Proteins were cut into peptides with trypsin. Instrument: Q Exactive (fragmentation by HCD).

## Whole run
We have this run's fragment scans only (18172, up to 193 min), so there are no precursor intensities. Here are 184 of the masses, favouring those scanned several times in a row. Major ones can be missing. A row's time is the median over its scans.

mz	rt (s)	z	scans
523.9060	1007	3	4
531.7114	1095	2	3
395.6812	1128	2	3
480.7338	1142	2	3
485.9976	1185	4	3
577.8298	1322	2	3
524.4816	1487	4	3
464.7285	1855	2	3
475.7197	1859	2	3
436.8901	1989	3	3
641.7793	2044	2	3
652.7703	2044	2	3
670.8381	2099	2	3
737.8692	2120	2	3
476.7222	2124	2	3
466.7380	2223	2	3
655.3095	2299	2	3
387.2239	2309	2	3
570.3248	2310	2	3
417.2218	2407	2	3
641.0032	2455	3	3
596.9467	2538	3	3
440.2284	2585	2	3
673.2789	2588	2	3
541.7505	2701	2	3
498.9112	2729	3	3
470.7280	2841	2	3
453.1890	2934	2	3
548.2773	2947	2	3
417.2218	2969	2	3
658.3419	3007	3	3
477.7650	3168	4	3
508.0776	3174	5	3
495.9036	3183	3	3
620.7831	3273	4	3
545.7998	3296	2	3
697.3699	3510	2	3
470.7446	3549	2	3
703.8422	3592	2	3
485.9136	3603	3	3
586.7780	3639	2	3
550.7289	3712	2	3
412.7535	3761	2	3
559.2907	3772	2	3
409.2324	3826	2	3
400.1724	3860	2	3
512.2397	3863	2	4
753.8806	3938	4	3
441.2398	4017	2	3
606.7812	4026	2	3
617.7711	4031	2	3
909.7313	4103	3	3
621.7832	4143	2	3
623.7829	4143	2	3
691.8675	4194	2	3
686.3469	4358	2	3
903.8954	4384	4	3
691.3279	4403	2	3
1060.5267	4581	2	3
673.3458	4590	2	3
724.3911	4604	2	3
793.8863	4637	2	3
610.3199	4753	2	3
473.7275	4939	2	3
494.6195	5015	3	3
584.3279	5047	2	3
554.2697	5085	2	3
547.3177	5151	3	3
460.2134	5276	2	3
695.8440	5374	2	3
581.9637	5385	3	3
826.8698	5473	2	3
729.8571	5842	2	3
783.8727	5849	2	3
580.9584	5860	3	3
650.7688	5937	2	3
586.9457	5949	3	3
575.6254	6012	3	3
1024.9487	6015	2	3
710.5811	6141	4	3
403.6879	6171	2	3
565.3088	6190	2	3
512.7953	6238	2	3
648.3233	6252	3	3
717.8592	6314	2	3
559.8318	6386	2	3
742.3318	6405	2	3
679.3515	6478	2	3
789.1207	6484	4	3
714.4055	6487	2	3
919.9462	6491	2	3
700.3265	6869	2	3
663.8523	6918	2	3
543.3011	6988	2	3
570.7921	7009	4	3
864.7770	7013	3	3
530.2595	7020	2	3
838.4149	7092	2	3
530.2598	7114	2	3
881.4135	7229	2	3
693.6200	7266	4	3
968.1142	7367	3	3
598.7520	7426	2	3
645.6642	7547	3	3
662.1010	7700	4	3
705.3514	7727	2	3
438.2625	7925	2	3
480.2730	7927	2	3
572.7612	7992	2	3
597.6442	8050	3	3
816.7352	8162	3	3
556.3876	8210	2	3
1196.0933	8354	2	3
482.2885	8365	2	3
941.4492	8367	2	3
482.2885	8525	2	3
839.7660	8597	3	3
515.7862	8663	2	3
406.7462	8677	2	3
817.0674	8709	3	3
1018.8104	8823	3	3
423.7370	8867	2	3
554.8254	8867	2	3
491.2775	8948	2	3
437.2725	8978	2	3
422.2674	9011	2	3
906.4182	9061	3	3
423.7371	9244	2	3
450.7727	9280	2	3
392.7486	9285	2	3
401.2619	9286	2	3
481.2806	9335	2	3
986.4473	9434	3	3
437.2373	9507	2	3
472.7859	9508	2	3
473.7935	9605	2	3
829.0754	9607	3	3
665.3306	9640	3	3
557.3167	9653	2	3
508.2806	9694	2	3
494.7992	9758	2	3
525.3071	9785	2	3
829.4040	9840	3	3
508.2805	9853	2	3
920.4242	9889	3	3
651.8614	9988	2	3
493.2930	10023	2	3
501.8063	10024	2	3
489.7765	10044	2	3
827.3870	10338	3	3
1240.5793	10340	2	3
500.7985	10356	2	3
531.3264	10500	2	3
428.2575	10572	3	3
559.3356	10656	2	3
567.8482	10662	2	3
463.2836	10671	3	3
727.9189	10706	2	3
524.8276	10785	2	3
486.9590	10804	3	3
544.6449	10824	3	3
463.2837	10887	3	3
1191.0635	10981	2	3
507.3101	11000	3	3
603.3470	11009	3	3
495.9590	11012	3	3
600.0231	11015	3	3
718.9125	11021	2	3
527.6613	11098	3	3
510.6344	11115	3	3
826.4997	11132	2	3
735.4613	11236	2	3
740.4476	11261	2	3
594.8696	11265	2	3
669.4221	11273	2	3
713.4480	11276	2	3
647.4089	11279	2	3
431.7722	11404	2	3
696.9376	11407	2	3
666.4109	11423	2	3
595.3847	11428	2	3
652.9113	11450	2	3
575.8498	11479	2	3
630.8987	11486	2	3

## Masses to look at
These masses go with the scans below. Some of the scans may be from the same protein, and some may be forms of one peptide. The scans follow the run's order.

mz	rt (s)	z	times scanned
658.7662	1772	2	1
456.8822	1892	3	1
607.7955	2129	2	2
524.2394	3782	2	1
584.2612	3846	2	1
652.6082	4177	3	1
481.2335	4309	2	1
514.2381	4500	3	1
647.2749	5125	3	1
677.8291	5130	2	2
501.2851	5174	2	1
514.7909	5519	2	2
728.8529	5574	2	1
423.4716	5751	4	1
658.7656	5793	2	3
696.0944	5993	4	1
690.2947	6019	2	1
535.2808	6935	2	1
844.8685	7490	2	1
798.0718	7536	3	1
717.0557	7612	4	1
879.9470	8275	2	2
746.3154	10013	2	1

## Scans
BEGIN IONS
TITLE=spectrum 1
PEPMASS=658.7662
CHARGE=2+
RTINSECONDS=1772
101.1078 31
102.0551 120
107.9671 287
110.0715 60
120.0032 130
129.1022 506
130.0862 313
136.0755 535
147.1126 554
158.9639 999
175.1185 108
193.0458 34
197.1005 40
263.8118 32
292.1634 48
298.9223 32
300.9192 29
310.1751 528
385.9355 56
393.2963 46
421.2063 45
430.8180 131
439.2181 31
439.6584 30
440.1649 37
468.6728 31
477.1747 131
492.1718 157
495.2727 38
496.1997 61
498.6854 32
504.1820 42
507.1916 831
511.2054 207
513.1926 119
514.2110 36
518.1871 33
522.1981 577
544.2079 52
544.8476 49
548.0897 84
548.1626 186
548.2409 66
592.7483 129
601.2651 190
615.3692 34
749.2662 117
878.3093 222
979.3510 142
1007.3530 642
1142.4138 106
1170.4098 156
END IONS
Interpreted peaks:
147.1126 → y1
310.1751 → y2
439.2181 → y3
492.1718 → b4
749.2662 → b6
878.3093 → b7
439.6584 → b7^2
1007.3530 → b8
504.1820 → b8^2
1170.4098 → b9
129.1022 → y1-18
130.0862 → y1-17
292.1634 → y2-18
421.2063 → y3-18
193.0458 → a2
1142.4138 → a9
101.1078 → K immonium
102.0551 → E immonium
136.0755 → Y immonium
Putative peptide: AC[+45.9877]RDQEEEYK
Conf.: 90%

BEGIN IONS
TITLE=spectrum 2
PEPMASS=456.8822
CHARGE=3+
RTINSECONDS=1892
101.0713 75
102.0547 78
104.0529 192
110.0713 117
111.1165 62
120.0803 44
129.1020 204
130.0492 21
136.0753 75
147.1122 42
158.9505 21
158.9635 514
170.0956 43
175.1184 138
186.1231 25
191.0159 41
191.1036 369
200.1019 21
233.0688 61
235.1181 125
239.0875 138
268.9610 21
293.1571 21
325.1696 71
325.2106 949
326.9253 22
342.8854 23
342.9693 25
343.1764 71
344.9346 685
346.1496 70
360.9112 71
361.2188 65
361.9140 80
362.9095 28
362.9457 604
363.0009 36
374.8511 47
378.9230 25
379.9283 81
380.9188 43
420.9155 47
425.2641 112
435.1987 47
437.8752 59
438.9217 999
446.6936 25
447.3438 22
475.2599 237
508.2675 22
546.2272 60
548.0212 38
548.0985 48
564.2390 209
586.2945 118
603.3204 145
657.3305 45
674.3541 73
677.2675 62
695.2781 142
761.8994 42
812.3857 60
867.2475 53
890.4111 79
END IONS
Interpreted peaks:
175.1184 → y1
361.2188 → y3
475.2599 → y4
603.3204 → y5
674.3541 → y6
235.1181 → b2
435.1987 → b4
564.2390 → b5
695.2781 → b6
586.2945 → y5-17
293.1571 → y5-18^2
657.3305 → y6-17
346.1496 → b3-18
546.2272 → b5-18
677.2675 → b6-18
101.0713 → Q immonium
102.0547 → E immonium
104.0529 → M immonium
110.0713 → H immonium
Putative peptide: HPEAEMAQNSVR
Conf.: 99%

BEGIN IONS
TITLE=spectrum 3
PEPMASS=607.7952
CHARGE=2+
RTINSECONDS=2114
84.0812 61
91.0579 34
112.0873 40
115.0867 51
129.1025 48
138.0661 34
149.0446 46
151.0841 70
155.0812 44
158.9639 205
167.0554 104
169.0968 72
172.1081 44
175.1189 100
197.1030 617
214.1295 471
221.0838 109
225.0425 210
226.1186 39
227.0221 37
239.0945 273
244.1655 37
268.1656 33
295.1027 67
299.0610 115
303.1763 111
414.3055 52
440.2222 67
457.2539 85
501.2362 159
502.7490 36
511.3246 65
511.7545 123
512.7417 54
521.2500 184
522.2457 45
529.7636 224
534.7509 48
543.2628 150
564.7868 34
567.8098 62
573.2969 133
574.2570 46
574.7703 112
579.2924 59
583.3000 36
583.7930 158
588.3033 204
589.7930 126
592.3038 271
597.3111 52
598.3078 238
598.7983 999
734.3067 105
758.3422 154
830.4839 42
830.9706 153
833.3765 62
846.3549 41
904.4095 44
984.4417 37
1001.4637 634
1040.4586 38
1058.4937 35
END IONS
Interpreted peaks:
175.1189 → y1
457.2539 → y4
734.3067 → y6
833.3765 → y7
904.4095 → y8
1001.4637 → y9
501.2362 → y9^2
579.2924 → y10^2
214.1295 → b2
758.3422 → b7
440.2222 → y4-17
984.4417 → y9-17
197.1030 → b2-17
169.0968 → int(PA)
226.1186 → int(QP)
268.1656 → int(PAV)
112.0873 → R-17 immonium
Putative peptide: GRPAVC[+45.9877]QPQGR
Conf.: 90%

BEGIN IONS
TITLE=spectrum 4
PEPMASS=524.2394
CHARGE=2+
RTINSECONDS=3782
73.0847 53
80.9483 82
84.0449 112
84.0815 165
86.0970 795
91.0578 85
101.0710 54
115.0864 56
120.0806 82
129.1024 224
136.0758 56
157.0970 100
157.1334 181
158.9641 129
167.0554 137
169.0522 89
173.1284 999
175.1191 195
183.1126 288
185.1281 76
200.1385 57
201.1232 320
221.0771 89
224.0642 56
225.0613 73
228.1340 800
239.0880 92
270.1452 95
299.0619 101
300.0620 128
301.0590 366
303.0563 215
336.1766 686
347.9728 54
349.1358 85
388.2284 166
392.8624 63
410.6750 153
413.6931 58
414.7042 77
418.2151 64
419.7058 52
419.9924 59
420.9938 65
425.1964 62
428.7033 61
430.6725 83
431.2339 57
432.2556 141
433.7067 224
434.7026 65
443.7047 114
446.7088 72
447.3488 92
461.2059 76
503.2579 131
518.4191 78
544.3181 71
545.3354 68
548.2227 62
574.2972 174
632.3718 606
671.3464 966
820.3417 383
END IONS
Interpreted peaks:
175.1191 → y1
388.2284 → y3
503.2579 → y4
574.2972 → y5
671.3464 → y6
336.1766 → y6^2
820.3417 → y7
410.6750 → y7^2
228.1340 → b3
101.0710 → a2
200.1385 → a3
Putative peptide: AGVC[+45.9877]PADNVR
Conf.: 90%

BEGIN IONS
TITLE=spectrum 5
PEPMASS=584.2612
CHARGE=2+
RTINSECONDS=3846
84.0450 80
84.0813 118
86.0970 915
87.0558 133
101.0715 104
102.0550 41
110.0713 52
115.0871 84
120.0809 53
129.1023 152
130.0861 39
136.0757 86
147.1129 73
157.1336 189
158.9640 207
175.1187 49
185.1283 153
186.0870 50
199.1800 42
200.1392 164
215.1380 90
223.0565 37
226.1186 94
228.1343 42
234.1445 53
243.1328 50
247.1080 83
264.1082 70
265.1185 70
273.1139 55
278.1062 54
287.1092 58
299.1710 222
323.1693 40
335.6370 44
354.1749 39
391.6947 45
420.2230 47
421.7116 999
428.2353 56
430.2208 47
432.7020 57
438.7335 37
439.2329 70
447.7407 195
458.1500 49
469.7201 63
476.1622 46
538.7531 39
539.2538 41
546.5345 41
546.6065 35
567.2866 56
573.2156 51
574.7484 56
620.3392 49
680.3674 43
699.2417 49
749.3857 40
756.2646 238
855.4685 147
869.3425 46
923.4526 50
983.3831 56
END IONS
Interpreted peaks:
147.1129 → y1
234.1445 → y2
699.2417 → y6
756.2646 → y7
869.3425 → y8
983.3831 → y9
185.1283 → b2
299.1710 → b3
129.1023 → y1-18
130.0861 → y1-17
157.1336 → a2
84.0813 → K-17 immonium
86.0970 → L/I immonium
87.0558 → N immonium
Putative peptide: IANLGSC[+45.9877]NDSK
Conf.: 90%

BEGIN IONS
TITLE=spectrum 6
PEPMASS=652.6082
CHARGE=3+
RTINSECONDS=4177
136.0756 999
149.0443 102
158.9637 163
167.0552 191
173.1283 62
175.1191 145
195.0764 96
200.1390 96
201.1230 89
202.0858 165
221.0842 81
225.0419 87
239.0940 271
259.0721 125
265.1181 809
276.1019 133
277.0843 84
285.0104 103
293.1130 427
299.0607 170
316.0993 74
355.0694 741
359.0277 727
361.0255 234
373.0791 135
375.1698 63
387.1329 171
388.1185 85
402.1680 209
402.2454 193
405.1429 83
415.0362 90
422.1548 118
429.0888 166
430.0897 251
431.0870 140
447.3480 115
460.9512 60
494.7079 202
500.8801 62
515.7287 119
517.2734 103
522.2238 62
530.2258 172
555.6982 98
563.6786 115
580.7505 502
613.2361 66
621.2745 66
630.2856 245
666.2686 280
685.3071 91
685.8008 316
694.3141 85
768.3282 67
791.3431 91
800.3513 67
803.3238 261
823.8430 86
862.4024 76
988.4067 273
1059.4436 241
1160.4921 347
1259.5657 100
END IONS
Interpreted peaks:
175.1191 → y1
402.2454 → y3
517.2734 → y4
666.2686 → y5
803.3238 → y6
402.1680 → y6^2
988.4067 → y8
494.7079 → y8^2
1059.4436 → y9
530.2258 → y9^2
1160.4921 → y10
580.7505 → y10^2
1259.5657 → y11
630.2856 → y11^2
694.3141 → y12^2
293.1130 → b2
422.1548 → b3
621.2745 → y11-18^2
685.3071 → y12-18^2
685.8008 → y12-17^2
823.8430 → y14-17^2
265.1181 → a2
173.1283 → int(VT-28)
201.1230 → int(VT)
259.0721 → int(EM[+15.9949]-18)
276.1019 → int(M[+15.9949]Q)
277.0843 → int(EM[+15.9949])
375.1698 → int(M[+15.9949]QV)
387.1329 → int(EM[+15.9949]Q-18)
405.1429 → int(EM[+15.9949]Q)
136.0756 → Y immonium
Putative peptide: YEEM[+15.9949]QVTAGQHC[+45.9877]DNLR
Conf.: 90%

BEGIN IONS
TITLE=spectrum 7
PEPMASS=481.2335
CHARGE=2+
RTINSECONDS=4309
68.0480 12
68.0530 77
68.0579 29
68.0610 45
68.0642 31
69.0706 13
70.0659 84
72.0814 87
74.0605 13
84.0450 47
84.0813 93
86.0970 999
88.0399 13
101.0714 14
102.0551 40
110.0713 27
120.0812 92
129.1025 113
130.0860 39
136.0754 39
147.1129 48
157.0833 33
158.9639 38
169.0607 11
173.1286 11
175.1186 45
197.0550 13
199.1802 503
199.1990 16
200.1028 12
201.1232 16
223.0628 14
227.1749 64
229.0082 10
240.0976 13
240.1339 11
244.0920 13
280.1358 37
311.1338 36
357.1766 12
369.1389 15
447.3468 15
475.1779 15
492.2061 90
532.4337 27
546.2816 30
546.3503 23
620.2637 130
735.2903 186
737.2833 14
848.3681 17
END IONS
Interpreted peaks:
175.1186 → y1
492.2061 → y4
620.2637 → y6
735.2903 → y7
848.3681 → y8
227.1749 → b2
475.1779 → y4-17
199.1802 → a2
244.0920 → int(DGA)
357.1766 → int(IDGA)
70.0659 → P immonium
86.0970 → L/I immonium
88.0399 → D immonium
Putative peptide: IIDGAPC[+45.9877]AR
Conf.: 90%

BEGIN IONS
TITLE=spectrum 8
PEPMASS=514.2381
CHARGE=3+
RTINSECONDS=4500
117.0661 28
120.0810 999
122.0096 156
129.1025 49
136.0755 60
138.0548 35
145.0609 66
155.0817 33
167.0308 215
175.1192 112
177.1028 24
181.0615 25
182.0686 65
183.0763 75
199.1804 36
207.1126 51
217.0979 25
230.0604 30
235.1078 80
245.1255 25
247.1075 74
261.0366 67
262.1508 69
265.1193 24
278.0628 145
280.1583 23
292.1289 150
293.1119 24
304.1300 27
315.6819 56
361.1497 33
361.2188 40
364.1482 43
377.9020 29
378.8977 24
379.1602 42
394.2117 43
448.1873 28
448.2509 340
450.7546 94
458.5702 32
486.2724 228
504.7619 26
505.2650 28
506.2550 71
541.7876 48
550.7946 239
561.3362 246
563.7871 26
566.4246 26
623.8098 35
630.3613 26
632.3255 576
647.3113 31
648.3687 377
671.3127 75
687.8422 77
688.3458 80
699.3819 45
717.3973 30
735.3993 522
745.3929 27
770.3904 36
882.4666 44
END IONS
Interpreted peaks:
175.1192 → y1
280.1583 → y4^2
688.3458 → y5
394.2117 → y6^2
450.7546 → y7^2
486.2724 → y8^2
550.7946 → y9^2
632.3255 → y10^2
278.0628 → b2
770.3904 → y6-17
541.7876 → y9-18^2
623.8098 → y10-17^2
687.8422 → y11-17^2
261.0366 → b2-17
122.0096 → a1
364.1482 → int(YEA)
136.0755 → Y immonium
Putative peptide: C[+45.9877]QYEALVENNRR
Conf.: 90%
Probably co-isolated: SGFSSISVSR (2+, m/z 513.76): b2 145.0609, y2 262.1508, b3 292.1289, y3 361.2188, b4 379.1602, y4 448.2509, y5 561.3362, y6 648.3687, y7 735.3993, y8 882.4666

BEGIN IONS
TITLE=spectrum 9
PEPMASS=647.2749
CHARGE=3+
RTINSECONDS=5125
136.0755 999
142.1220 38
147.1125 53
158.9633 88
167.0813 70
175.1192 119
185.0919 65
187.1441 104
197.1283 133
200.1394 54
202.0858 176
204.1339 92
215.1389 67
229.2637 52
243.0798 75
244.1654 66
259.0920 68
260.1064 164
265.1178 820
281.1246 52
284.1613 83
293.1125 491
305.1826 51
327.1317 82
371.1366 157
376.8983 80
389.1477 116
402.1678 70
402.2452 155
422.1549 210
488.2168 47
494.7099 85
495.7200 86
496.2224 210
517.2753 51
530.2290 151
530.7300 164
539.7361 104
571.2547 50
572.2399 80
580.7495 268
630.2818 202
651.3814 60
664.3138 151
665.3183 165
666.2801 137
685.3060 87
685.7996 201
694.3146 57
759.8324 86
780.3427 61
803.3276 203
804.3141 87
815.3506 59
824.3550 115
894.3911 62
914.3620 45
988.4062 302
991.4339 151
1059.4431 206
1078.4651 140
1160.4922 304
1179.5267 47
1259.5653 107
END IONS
Compared with scan 6, this peptide measures about 16.00 Da lighter. Shared peaks include that scan's y8^2, y9, y9^2, y10, y10^2, y11, y11^2 and y12^2.
Interpreted peaks:
175.1192 → y1
402.2452 → y3
517.2753 → y4
803.3276 → y6
402.1678 → y6^2
988.4062 → y8
494.7099 → y8^2
1059.4431 → y9
530.2290 → y9^2
1160.4922 → y10
580.7495 → y10^2
1259.5653 → y11
630.2818 → y11^2
694.3146 → y12^2
759.8324 → y13^2
824.3550 → y14^2
293.1125 → b2
422.1549 → b3
914.3620 → y7-17
572.2399 → y10-17^2
685.3060 → y12-18^2
685.7996 → y12-17^2
815.3506 → y14-18^2
265.1178 → a2
259.0920 → int(EE)
260.1064 → int(MQ)
371.1366 → int(EMQ-18)
389.1477 → int(EMQ)
488.2168 → int(EMQV)
136.0755 → Y immonium
530.7300 → y9^2 M+1
Putative peptide: YEEMQVTAGQHC[+45.9877]DNLR
Conf.: 90%

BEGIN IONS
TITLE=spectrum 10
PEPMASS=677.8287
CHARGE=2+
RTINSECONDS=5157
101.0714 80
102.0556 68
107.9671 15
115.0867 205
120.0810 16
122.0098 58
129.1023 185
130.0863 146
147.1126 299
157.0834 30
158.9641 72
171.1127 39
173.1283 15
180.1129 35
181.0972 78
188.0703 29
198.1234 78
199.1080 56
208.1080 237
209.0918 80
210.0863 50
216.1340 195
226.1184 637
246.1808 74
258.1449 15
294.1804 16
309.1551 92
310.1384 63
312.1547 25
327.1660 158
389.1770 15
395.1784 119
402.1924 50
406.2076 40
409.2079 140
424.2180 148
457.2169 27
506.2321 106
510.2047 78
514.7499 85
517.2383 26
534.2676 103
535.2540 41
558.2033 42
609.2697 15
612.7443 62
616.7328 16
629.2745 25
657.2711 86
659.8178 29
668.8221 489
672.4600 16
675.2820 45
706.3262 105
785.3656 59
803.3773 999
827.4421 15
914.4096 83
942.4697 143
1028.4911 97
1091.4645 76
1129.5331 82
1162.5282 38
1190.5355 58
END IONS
Interpreted peaks:
147.1126 → y1
246.1808 → y2
395.1784 → y3
510.2047 → y4
609.2697 → y5
706.3262 → y6
803.3773 → y7
402.1924 → y7^2
1028.4911 → y9
514.7499 → y9^2
1129.5331 → y10
226.1184 → b2
327.1660 → b3
424.2180 → b4
129.1023 → y1-18
130.0863 → y1-17
785.3656 → y7-18
914.4096 → y8-17
457.2169 → y8-18^2
506.2321 → y9-17^2
208.1080 → b2-18
209.0918 → b2-17
309.1551 → b3-18
310.1384 → b3-17
406.2076 → b4-18
534.2676 → b5-18
535.2540 → b5-17
827.4421 → b8-18
942.4697 → b9-18
1091.4645 → b10-18
1190.5355 → b11-18
101.0714 → a1
198.1234 → a2
668.8221 → p-18^2
171.1127 → int(PT-28)
181.0972 → int(PT-18)
199.1080 → int(PT)
294.1804 → int(PPV)
312.1547 → int(PVD)
409.2079 → int(PPVD)
558.2033 → int(PPVDC[+45.9877])
657.2711 → int(PPVDC[+45.9877]V)
Putative peptide: QPTPQPPVDC[+45.9877]VK
Conf.: 90%

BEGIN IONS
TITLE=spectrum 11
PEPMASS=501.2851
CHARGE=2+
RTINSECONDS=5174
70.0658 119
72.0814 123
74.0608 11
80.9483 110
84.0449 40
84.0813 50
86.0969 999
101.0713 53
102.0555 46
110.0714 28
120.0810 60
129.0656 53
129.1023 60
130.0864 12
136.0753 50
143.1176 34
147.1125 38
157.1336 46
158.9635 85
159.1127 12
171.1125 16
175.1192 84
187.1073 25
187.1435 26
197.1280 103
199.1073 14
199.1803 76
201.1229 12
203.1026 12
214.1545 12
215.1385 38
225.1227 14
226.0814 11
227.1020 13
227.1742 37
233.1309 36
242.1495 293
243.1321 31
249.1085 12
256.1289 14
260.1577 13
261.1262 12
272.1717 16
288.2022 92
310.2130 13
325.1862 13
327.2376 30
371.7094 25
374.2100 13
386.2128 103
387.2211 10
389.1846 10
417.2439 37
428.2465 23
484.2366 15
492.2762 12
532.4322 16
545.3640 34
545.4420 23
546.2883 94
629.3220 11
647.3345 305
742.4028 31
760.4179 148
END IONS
Interpreted peaks:
175.1192 → y1
288.2022 → y2
417.2439 → y3
546.2883 → y4
647.3345 → y5
760.4179 → y6
129.0656 → b2
242.1495 → b3
629.3220 → y5-18
742.4028 → y6-18
371.7094 → y6-18^2
428.2465 → y7-18^2
101.0713 → a2
214.1545 → a3
492.2762 → p-18^2
143.1176 → int(GL-28)
171.1125 → int(GL)
187.1435 → int(LT-28)
197.1280 → int(LT-18)
199.1803 → int(LL-28)
215.1385 → int(LT)
225.1227 → int(EI-18)
227.1742 → int(LL)
243.1321 → int(EI)
74.0608 → T immonium
84.0449 → E-18 immonium
86.0969 → L/I immonium
102.0555 → E immonium
Putative peptide: AGLLTEEIR
Conf.: 99%

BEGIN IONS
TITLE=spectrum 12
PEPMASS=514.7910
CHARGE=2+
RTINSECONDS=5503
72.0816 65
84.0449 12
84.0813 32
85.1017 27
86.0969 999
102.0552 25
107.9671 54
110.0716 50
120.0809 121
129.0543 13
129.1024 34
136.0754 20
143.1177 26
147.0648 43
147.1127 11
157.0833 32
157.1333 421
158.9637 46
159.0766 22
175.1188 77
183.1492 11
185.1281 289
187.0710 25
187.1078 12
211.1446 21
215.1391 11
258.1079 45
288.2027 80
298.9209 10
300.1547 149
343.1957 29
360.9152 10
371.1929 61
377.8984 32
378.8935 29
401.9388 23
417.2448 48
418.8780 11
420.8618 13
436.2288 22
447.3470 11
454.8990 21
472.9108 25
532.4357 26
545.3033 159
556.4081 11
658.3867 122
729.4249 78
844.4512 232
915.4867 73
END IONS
Interpreted peaks:
175.1188 → y1
288.2027 → y2
417.2448 → y3
545.3033 → y4
658.3867 → y5
729.4249 → y6
844.4512 → y7
915.4867 → y8
185.1281 → b2
300.1547 → b3
371.1929 → b4
157.1333 → a2
343.1957 → a4
159.0766 → int(AD-28)
187.0710 → int(AD)
258.1079 → int(QE)
84.0449 → E-18 immonium
86.0969 → L/I immonium
102.0552 → E immonium
Putative peptide: LADALQELR
Conf.: 99%

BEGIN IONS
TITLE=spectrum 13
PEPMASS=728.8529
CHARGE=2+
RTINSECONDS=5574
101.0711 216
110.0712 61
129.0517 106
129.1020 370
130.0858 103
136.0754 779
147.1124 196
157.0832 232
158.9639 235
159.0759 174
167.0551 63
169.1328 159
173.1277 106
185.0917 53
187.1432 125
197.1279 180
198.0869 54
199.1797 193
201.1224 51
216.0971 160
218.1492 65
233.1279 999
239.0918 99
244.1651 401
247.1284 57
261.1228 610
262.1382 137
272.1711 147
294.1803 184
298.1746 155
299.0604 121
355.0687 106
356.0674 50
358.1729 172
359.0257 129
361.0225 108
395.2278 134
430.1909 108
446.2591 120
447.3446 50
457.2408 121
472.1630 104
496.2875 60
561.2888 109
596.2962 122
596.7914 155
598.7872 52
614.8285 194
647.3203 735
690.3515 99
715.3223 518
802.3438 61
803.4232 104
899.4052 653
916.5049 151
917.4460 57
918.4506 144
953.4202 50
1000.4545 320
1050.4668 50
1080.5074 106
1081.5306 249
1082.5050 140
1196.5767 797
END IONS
Interpreted peaks:
147.1124 → y1
244.1651 → y2
715.3223 → y6
802.3438 → y7
899.4052 → y8
1000.4545 → y9
1196.5767 → y11
598.7872 → y11^2
647.3203 → y12^2
261.1228 → b2
358.1729 → b3
457.2408 → b4
129.1020 → y1-18
130.0858 → y1-17
1081.5306 → y10-18
1082.5050 → y10-17
918.4506 → b9-18
233.1279 → a2
169.1328 → int(PV-28)
173.1277 → int(VT-28)
185.0917 → int(PS)
197.1279 → int(PV)
201.1224 → int(VT)
294.1803 → int(PPV)
298.1746 → int(PVT)
395.2278 → int(PPVT)
472.1630 → int(PPC[+45.9877]Q)
101.0711 → Q immonium
136.0754 → Y immonium
Putative peptide: YPPVTPSPPC[+45.9877]QPK
Conf.: 90%

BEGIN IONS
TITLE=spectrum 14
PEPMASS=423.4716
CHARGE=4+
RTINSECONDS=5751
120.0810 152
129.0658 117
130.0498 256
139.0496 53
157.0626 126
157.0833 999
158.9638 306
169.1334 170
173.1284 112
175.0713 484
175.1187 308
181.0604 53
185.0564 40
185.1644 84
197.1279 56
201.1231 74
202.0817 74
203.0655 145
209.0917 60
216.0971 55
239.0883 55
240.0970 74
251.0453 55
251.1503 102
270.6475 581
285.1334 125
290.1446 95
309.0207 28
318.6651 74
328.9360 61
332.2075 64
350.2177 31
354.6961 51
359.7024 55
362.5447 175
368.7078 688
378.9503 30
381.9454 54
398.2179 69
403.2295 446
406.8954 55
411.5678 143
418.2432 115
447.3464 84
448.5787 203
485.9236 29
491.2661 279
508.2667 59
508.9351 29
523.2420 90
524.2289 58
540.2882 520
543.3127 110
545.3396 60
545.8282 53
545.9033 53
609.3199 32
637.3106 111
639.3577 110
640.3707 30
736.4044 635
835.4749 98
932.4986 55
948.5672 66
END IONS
Interpreted peaks:
175.1187 → y1
290.1446 → y2
403.2295 → y3
540.2882 → y4
270.6475 → y4^2
639.3577 → y5
736.4044 → y6
368.7078 → y6^2
835.4749 → y7
418.2432 → y7^2
948.5672 → y8
543.3127 → y9^2
362.5447 → y9^3
411.5678 → y10^3
203.0655 → b2
359.7024 → y6-18^2
185.0564 → b2-18
175.0713 → a2
169.1334 → int(VP-28)
197.1279 → int(VP)
216.0971 → int(SQ)
251.1503 → int(HL)
285.1334 → int(FH)
350.2177 → int(HLV)
398.2179 → int(FHL)
120.0810 → F immonium
Putative peptide: DSQQFHLVPVHLDR
Conf.: 99%

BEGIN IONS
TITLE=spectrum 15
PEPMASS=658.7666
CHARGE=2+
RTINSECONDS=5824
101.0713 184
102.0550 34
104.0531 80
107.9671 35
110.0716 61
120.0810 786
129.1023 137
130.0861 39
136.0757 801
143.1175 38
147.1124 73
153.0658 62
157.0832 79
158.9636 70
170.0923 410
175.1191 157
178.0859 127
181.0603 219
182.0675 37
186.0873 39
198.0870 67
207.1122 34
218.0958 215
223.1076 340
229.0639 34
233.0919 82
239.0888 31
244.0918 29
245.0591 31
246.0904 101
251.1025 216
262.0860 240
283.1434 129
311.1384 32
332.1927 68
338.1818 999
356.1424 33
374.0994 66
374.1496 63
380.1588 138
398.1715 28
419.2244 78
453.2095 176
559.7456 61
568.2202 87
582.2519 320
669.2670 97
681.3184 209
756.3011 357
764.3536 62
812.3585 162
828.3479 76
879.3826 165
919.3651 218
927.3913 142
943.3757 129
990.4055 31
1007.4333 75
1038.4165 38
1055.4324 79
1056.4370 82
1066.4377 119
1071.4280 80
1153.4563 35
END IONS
Interpreted peaks:
147.1124 → y1
332.1927 → y3
419.2244 → y4
568.2202 → y5
669.2670 → y6
756.3011 → y7
919.3651 → y8
1066.4377 → y9
1153.4563 → y10
251.1025 → b2
398.1715 → b3
129.1023 → y1-18
130.0861 → y1-17
233.0919 → b2-18
380.1588 → b3-18
223.1076 → a2
101.0713 → Q immonium
120.0810 → F immonium
136.0757 → Y immonium
Putative peptide: YSFYSTC[+45.9877]SGQK
Conf.: 90%
Probably co-isolated: NMQDM[Oxidation]VEDYR (2+, m/z 658.77): y1 175.1191, b2 246.0904, y2 338.1818, b3 374.1496, y3 453.2095, y4 582.2519, y5 681.3184, y7 943.3757

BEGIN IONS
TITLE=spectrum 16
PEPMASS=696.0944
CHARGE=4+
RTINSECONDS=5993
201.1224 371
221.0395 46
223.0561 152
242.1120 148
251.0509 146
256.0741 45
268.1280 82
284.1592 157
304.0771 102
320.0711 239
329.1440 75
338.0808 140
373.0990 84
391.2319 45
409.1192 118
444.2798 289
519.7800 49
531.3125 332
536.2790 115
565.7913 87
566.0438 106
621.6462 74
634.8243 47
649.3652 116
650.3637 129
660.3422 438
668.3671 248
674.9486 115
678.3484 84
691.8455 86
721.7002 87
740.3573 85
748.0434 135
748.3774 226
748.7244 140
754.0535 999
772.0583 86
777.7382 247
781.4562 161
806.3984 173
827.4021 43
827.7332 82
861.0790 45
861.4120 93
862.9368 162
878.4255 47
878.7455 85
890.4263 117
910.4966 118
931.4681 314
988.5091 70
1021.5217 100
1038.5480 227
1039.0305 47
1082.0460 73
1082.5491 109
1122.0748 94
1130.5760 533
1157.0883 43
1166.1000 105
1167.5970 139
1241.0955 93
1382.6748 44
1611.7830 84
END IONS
Interpreted peaks:
444.2798 → y4
531.3125 → y5
668.3671 → y6
781.4562 → y7
391.2319 → y7^2
910.4966 → y8
1038.5480 → y9
519.7800 → y9^2
1167.5970 → y10
634.8243 → y11^2
1382.6748 → y12
691.8455 → y12^2
1611.7830 → y14
806.3984 → y14^2
862.9368 → y15^2
931.4681 → y16^2
1082.0460 → y19^2
721.7002 → y19^3
1130.5760 → y20^2
754.0535 → y20^3
1166.1000 → y21^2
777.7382 → y21^3
827.4021 → y22^3
861.0790 → y23^3
201.1224 → b2
650.3637 → y6-18
1021.5217 → y9-17
1122.0748 → y20-17^2
1157.0883 → y21-18^2
284.1592 → b3-18
221.0395 → int(C[+45.9877]A)
223.0561 → int(TC[+45.9877]-28)
251.0509 → int(TC[+45.9877])
320.0711 → int(STC[+45.9877]-18)
338.0808 → int(STC[+45.9877])
409.1192 → int(STC[+45.9877]A)
536.2790 → int(PSTLH)
649.3652 → int(PSTLHI)
827.7332 → y22^3 M+1
861.4120 → y23^3 M+1
1082.5491 → y19^2 M+1
Putative peptide: ISTC[+45.9877]APSTLHITQNTEQELHSPTVK
Conf.: 90%

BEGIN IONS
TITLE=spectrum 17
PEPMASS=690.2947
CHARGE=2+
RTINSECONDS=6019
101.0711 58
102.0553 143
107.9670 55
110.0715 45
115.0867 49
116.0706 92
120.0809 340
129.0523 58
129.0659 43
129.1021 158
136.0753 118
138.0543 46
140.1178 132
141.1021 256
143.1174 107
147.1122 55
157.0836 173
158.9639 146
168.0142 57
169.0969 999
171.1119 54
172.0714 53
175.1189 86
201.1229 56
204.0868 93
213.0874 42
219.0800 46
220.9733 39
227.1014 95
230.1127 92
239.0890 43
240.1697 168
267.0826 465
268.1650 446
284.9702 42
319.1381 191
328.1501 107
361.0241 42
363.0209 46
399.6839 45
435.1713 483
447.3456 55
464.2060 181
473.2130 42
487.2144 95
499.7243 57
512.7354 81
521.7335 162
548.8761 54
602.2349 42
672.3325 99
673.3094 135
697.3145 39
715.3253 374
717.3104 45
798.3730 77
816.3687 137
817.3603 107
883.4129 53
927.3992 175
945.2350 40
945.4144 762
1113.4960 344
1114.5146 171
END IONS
Interpreted peaks:
168.0142 → y1
267.0826 → y2
435.1713 → y4
129.0659 → b2
487.2144 → b5
602.2349 → b6
715.3253 → b7
816.3687 → b8
945.4144 → b9
473.2130 → b9^2
521.7335 → b10^2
1113.4960 → b11
697.3145 → b7-18
798.3730 → b8-18
399.6839 → b8-18^2
927.3992 → b9-18
464.2060 → b9-18^2
512.7354 → b10-18^2
101.0711 → a2
268.1650 → int(PAV)
328.1501 → int(TEP)
102.0553 → E immonium
Putative peptide: AGDKDDITEPAVC[+45.9877]
Conf.: 90%

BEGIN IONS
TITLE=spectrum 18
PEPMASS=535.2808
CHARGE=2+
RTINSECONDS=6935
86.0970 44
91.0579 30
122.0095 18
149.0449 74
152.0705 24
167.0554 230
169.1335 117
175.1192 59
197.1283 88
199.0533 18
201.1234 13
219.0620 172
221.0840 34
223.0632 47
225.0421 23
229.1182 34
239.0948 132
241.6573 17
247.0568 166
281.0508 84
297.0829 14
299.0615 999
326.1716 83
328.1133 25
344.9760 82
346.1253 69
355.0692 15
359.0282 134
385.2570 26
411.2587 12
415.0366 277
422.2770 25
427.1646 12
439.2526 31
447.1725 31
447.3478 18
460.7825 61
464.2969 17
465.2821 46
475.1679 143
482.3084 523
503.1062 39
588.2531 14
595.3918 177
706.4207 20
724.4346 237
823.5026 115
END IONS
Interpreted peaks:
175.1192 → y1
385.2570 → y3
482.3084 → y4
241.6573 → y4^2
595.3918 → y5
724.4346 → y6
823.5026 → y7
460.7825 → y8^2
247.0568 → b2
346.1253 → b3
475.1679 → b4
588.2531 → b5
464.2969 → y4-18
465.2821 → y4-17
706.4207 → y6-18
328.1133 → b3-18
122.0095 → a1
219.0620 → a2
447.1725 → a4
169.1335 → int(PV-28)
197.1283 → int(PV)
201.1234 → int(VE-28)
229.1182 → int(VE)
326.1716 → int(PVE)
439.2526 → int(PVEI)
86.0970 → L/I immonium
Putative peptide: C[+45.9877]PVEIPPIR
Conf.: 90%

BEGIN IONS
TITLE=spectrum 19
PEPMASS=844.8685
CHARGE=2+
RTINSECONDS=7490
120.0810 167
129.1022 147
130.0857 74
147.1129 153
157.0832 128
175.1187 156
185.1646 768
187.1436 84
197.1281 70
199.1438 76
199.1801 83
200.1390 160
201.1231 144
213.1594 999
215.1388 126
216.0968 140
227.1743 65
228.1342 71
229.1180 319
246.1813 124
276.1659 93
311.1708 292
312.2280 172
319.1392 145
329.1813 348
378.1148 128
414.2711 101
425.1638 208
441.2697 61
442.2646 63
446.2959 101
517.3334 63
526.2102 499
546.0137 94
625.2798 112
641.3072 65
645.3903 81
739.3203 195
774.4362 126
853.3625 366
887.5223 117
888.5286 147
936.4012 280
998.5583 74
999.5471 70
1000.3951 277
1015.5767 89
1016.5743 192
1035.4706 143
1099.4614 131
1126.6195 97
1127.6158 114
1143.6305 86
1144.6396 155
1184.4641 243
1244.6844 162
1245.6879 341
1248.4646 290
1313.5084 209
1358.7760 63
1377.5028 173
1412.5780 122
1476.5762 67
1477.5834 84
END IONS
Interpreted peaks:
175.1187 → y1
276.1659 → y2
425.1638 → y3
526.2102 → y4
625.2798 → y5
739.3203 → y6
853.3625 → y7
1000.3951 → y8
1099.4614 → y9
1248.4646 → y10
1377.5028 → y11
1476.5762 → y12
213.1594 → b2
312.2280 → b3
441.2697 → b4
936.4012 → y8-64
1035.4706 → y9-64
1184.4641 → y10-64
1313.5084 → y11-64
1412.5780 → y12-64
185.1646 → a2
199.1438 → int(VV)
201.1231 → int(VT)
229.1180 → int(VE)
378.1148 → int(VEC[+45.9877])
1477.5834 → y12 M+1
Putative peptide: LVVEC[+45.9877]VM[+15.9949]NNVTC[+45.9877]TR
Conf.: 90%
Probably co-isolated: ITNLTQQLEQASIVK (2+, m/z 843.48): y1 147.1129, b2 215.1388, y2 246.1813, b3 329.1813, b4 442.2646, y4 446.2959, y5 517.3334, y6 645.3903, y7 774.4362, y8 887.5223, y9 1015.5767, y10 1143.6305, y11 1244.6844

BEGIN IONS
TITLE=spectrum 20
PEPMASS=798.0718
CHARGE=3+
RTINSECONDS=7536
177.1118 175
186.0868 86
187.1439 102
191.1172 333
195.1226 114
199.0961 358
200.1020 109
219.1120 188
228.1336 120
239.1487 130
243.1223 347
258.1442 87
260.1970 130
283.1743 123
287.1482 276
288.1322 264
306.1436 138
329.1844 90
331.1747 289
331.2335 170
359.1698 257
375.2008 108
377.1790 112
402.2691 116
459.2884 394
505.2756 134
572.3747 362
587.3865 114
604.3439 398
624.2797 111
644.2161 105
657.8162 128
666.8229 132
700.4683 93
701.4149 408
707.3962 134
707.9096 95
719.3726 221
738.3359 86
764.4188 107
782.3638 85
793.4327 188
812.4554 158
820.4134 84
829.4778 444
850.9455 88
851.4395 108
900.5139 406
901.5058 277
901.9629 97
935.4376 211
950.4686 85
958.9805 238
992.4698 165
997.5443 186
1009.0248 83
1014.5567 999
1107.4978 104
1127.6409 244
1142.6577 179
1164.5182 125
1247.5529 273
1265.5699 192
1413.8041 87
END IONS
Interpreted peaks:
260.1970 → y2
331.2335 → y3
402.2691 → y4
459.2884 → y5
572.3747 → y6
701.4149 → y7
829.4778 → y8
900.5139 → y9
1014.5567 → y10
1127.6409 → y11
505.2756 → b5
604.3439 → b6
719.3726 → b7
820.4134 → b8
935.4376 → b9
992.4698 → b10
1107.4978 → b11
1164.5182 → b12
1265.5699 → b13
782.3638 → b16^2
812.4554 → y8-17
997.5443 → y10-17
1247.5529 → b13-18
624.2797 → b13-18^2
738.3359 → b15-17^2
186.0868 → int(NA)
191.1172 → int(AF-28)
200.1020 → int(AQ)
219.1120 → int(AF)
228.1336 → int(IN)
258.1442 → int(SAV)
288.1322 → int(AFS-18)
306.1436 → int(AFS)
329.1844 → int(TIN)
377.1790 → int(AFSA)
Putative peptide: KAFSAVDTDGN[Deamidated]GTINAQELGAALK
Conf.: 98%

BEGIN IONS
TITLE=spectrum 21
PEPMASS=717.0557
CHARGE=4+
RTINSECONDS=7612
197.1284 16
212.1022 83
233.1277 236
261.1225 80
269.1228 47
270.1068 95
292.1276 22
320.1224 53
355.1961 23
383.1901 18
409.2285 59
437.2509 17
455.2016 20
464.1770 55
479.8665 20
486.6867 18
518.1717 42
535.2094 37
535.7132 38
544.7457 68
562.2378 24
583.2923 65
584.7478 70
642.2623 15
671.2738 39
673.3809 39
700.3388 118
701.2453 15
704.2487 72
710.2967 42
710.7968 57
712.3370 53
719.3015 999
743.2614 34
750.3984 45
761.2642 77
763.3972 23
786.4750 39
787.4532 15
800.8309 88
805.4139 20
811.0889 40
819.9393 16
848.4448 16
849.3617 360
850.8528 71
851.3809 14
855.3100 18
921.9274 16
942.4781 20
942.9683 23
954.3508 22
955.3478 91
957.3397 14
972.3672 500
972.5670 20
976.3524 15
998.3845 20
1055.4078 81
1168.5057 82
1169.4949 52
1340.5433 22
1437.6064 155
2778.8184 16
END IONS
Interpreted peaks:
409.2285 → y3
583.2923 → y5
712.3370 → y6
998.3845 → y8
1055.4078 → y9
584.7478 → y10^2
642.2623 → y11^2
1340.5433 → y12
1437.6064 → y13
719.3015 → y13^2
479.8665 → y13^3
800.8309 → y14^2
849.3617 → y15^2
518.1717 → b5
704.2487 → b6
761.2642 → b7
972.3672 → b9
710.2967 → y13-18^2
743.2614 → b7-18
954.3508 → b9-18
955.3478 → b9-17
197.1284 → int(PV)
212.1022 → int(PN)
233.1277 → int(PY-28)
261.1225 → int(PY)
269.1228 → int(GPN)
270.1068 → int(PGD)
383.1901 → int(PGDL)
455.2016 → int(WGPN)
701.2453 → int(PC[+45.9877]WGPN)
710.7968 → y13-18^2 M+1
Putative peptide: SPSPC[+45.9877]WGPNPVPYPGDLGC[+45.9877]HESSPHR
Conf.: 90%

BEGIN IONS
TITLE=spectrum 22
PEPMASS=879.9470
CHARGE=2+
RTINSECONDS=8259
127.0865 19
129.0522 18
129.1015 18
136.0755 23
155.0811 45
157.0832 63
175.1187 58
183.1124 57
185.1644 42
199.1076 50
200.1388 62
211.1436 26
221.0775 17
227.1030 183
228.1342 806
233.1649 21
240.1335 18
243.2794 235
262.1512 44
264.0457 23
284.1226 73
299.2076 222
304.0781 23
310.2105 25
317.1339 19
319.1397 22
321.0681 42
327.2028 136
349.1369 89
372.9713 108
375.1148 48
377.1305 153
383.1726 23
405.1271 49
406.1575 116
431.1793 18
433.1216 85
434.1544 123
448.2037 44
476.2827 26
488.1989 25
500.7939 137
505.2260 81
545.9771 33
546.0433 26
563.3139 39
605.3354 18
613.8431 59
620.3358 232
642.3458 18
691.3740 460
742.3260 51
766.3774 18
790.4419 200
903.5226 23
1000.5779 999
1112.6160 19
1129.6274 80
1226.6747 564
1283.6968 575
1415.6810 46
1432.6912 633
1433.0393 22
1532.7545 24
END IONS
Interpreted peaks:
175.1187 → y1
262.1512 → y2
476.2827 → y4
563.3139 → y5
620.3358 → y6
691.3740 → y7
790.4419 → y8
903.5226 → y9
1000.5779 → y10
500.7939 → y10^2
1129.6274 → y11
1226.6747 → y12
613.8431 → y12^2
1283.6968 → y13
642.3458 → y13^2
1432.6912 → y14
766.3774 → y15^2
228.1342 → b3
327.2028 → b4
200.1388 → a3
299.2076 → a4
127.0865 → int(GP-28)
155.0811 → int(GP)
199.1076 → int(PE-28)
211.1436 → int(PL)
227.1030 → int(PE)
284.1226 → int(GPE)
304.0781 → int(C[+45.9877]GP)
310.2105 → int(PLV)
433.1216 → int(C[+45.9877]GPE)
Putative peptide: GGLVC[+45.9877]GPEPLVAGSTLSR
Conf.: 90%

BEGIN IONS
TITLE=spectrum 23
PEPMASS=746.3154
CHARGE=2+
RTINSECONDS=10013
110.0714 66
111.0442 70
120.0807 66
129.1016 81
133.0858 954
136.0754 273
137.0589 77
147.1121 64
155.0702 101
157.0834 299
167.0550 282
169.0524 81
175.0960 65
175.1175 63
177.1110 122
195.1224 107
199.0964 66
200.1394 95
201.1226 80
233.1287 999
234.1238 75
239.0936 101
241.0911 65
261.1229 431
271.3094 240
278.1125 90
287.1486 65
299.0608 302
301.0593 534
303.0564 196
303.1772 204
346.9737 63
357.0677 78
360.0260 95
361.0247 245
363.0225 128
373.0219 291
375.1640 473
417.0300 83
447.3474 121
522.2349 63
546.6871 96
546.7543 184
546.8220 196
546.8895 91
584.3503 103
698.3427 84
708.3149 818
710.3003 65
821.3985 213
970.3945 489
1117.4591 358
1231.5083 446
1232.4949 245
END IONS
Interpreted peaks:
175.1175 → y1
708.3149 → y6
821.3985 → y7
970.3945 → y8
1117.4591 → y9
1231.5083 → y10
261.1229 → b2
375.1640 → b3
522.2349 → b4
233.1287 → a2
201.1226 → int(SL)
278.1125 → int(YN)
120.0807 → F immonium
136.0754 → Y immonium
Putative peptide: PYNFC[+45.9877]LPSLSC[+45.9877]R
Conf.: 90%

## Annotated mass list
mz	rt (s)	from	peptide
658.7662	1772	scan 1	AC[+45.9877]RDQEEEYK
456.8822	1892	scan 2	HPEAEMAQNSVR
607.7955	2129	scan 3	GRPAVC[+45.9877]QPQGR
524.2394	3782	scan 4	AGVC[+45.9877]PADNVR
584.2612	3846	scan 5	IANLGSC[+45.9877]NDSK
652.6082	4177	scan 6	YEEM[+15.9949]QVTAGQHC[+45.9877]DNLR
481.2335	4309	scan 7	IIDGAPC[+45.9877]AR
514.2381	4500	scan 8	C[+45.9877]QYEALVENNRR
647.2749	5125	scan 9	YEEMQVTAGQHC[+45.9877]DNLR
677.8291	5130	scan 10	QPTPQPPVDC[+45.9877]VK
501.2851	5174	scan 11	AGLLTEEIR
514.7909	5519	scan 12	LADALQELR
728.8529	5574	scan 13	YPPVTPSPPC[+45.9877]QPK
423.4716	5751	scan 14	DSQQFHLVPVHLDR
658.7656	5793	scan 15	YSFYSTC[+45.9877]SGQK
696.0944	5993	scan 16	ISTC[+45.9877]APSTLHITQNTEQELHSPTVK
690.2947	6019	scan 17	AGDKDDITEPAVC[+45.9877]
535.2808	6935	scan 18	C[+45.9877]PVEIPPIR
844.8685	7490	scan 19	LVVEC[+45.9877]VM[+15.9949]NNVTC[+45.9877]TR
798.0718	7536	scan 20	KAFSAVDTDGN[Deamidated]GTINAQELGAALK
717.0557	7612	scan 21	SPSPC[+45.9877]WGPNPVPYPGDLGC[+45.9877]HESSPHR
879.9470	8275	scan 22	GGLVC[+45.9877]GPEPLVAGSTLSR
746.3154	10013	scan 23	PYNFC[+45.9877]LPSLSC[+45.9877]R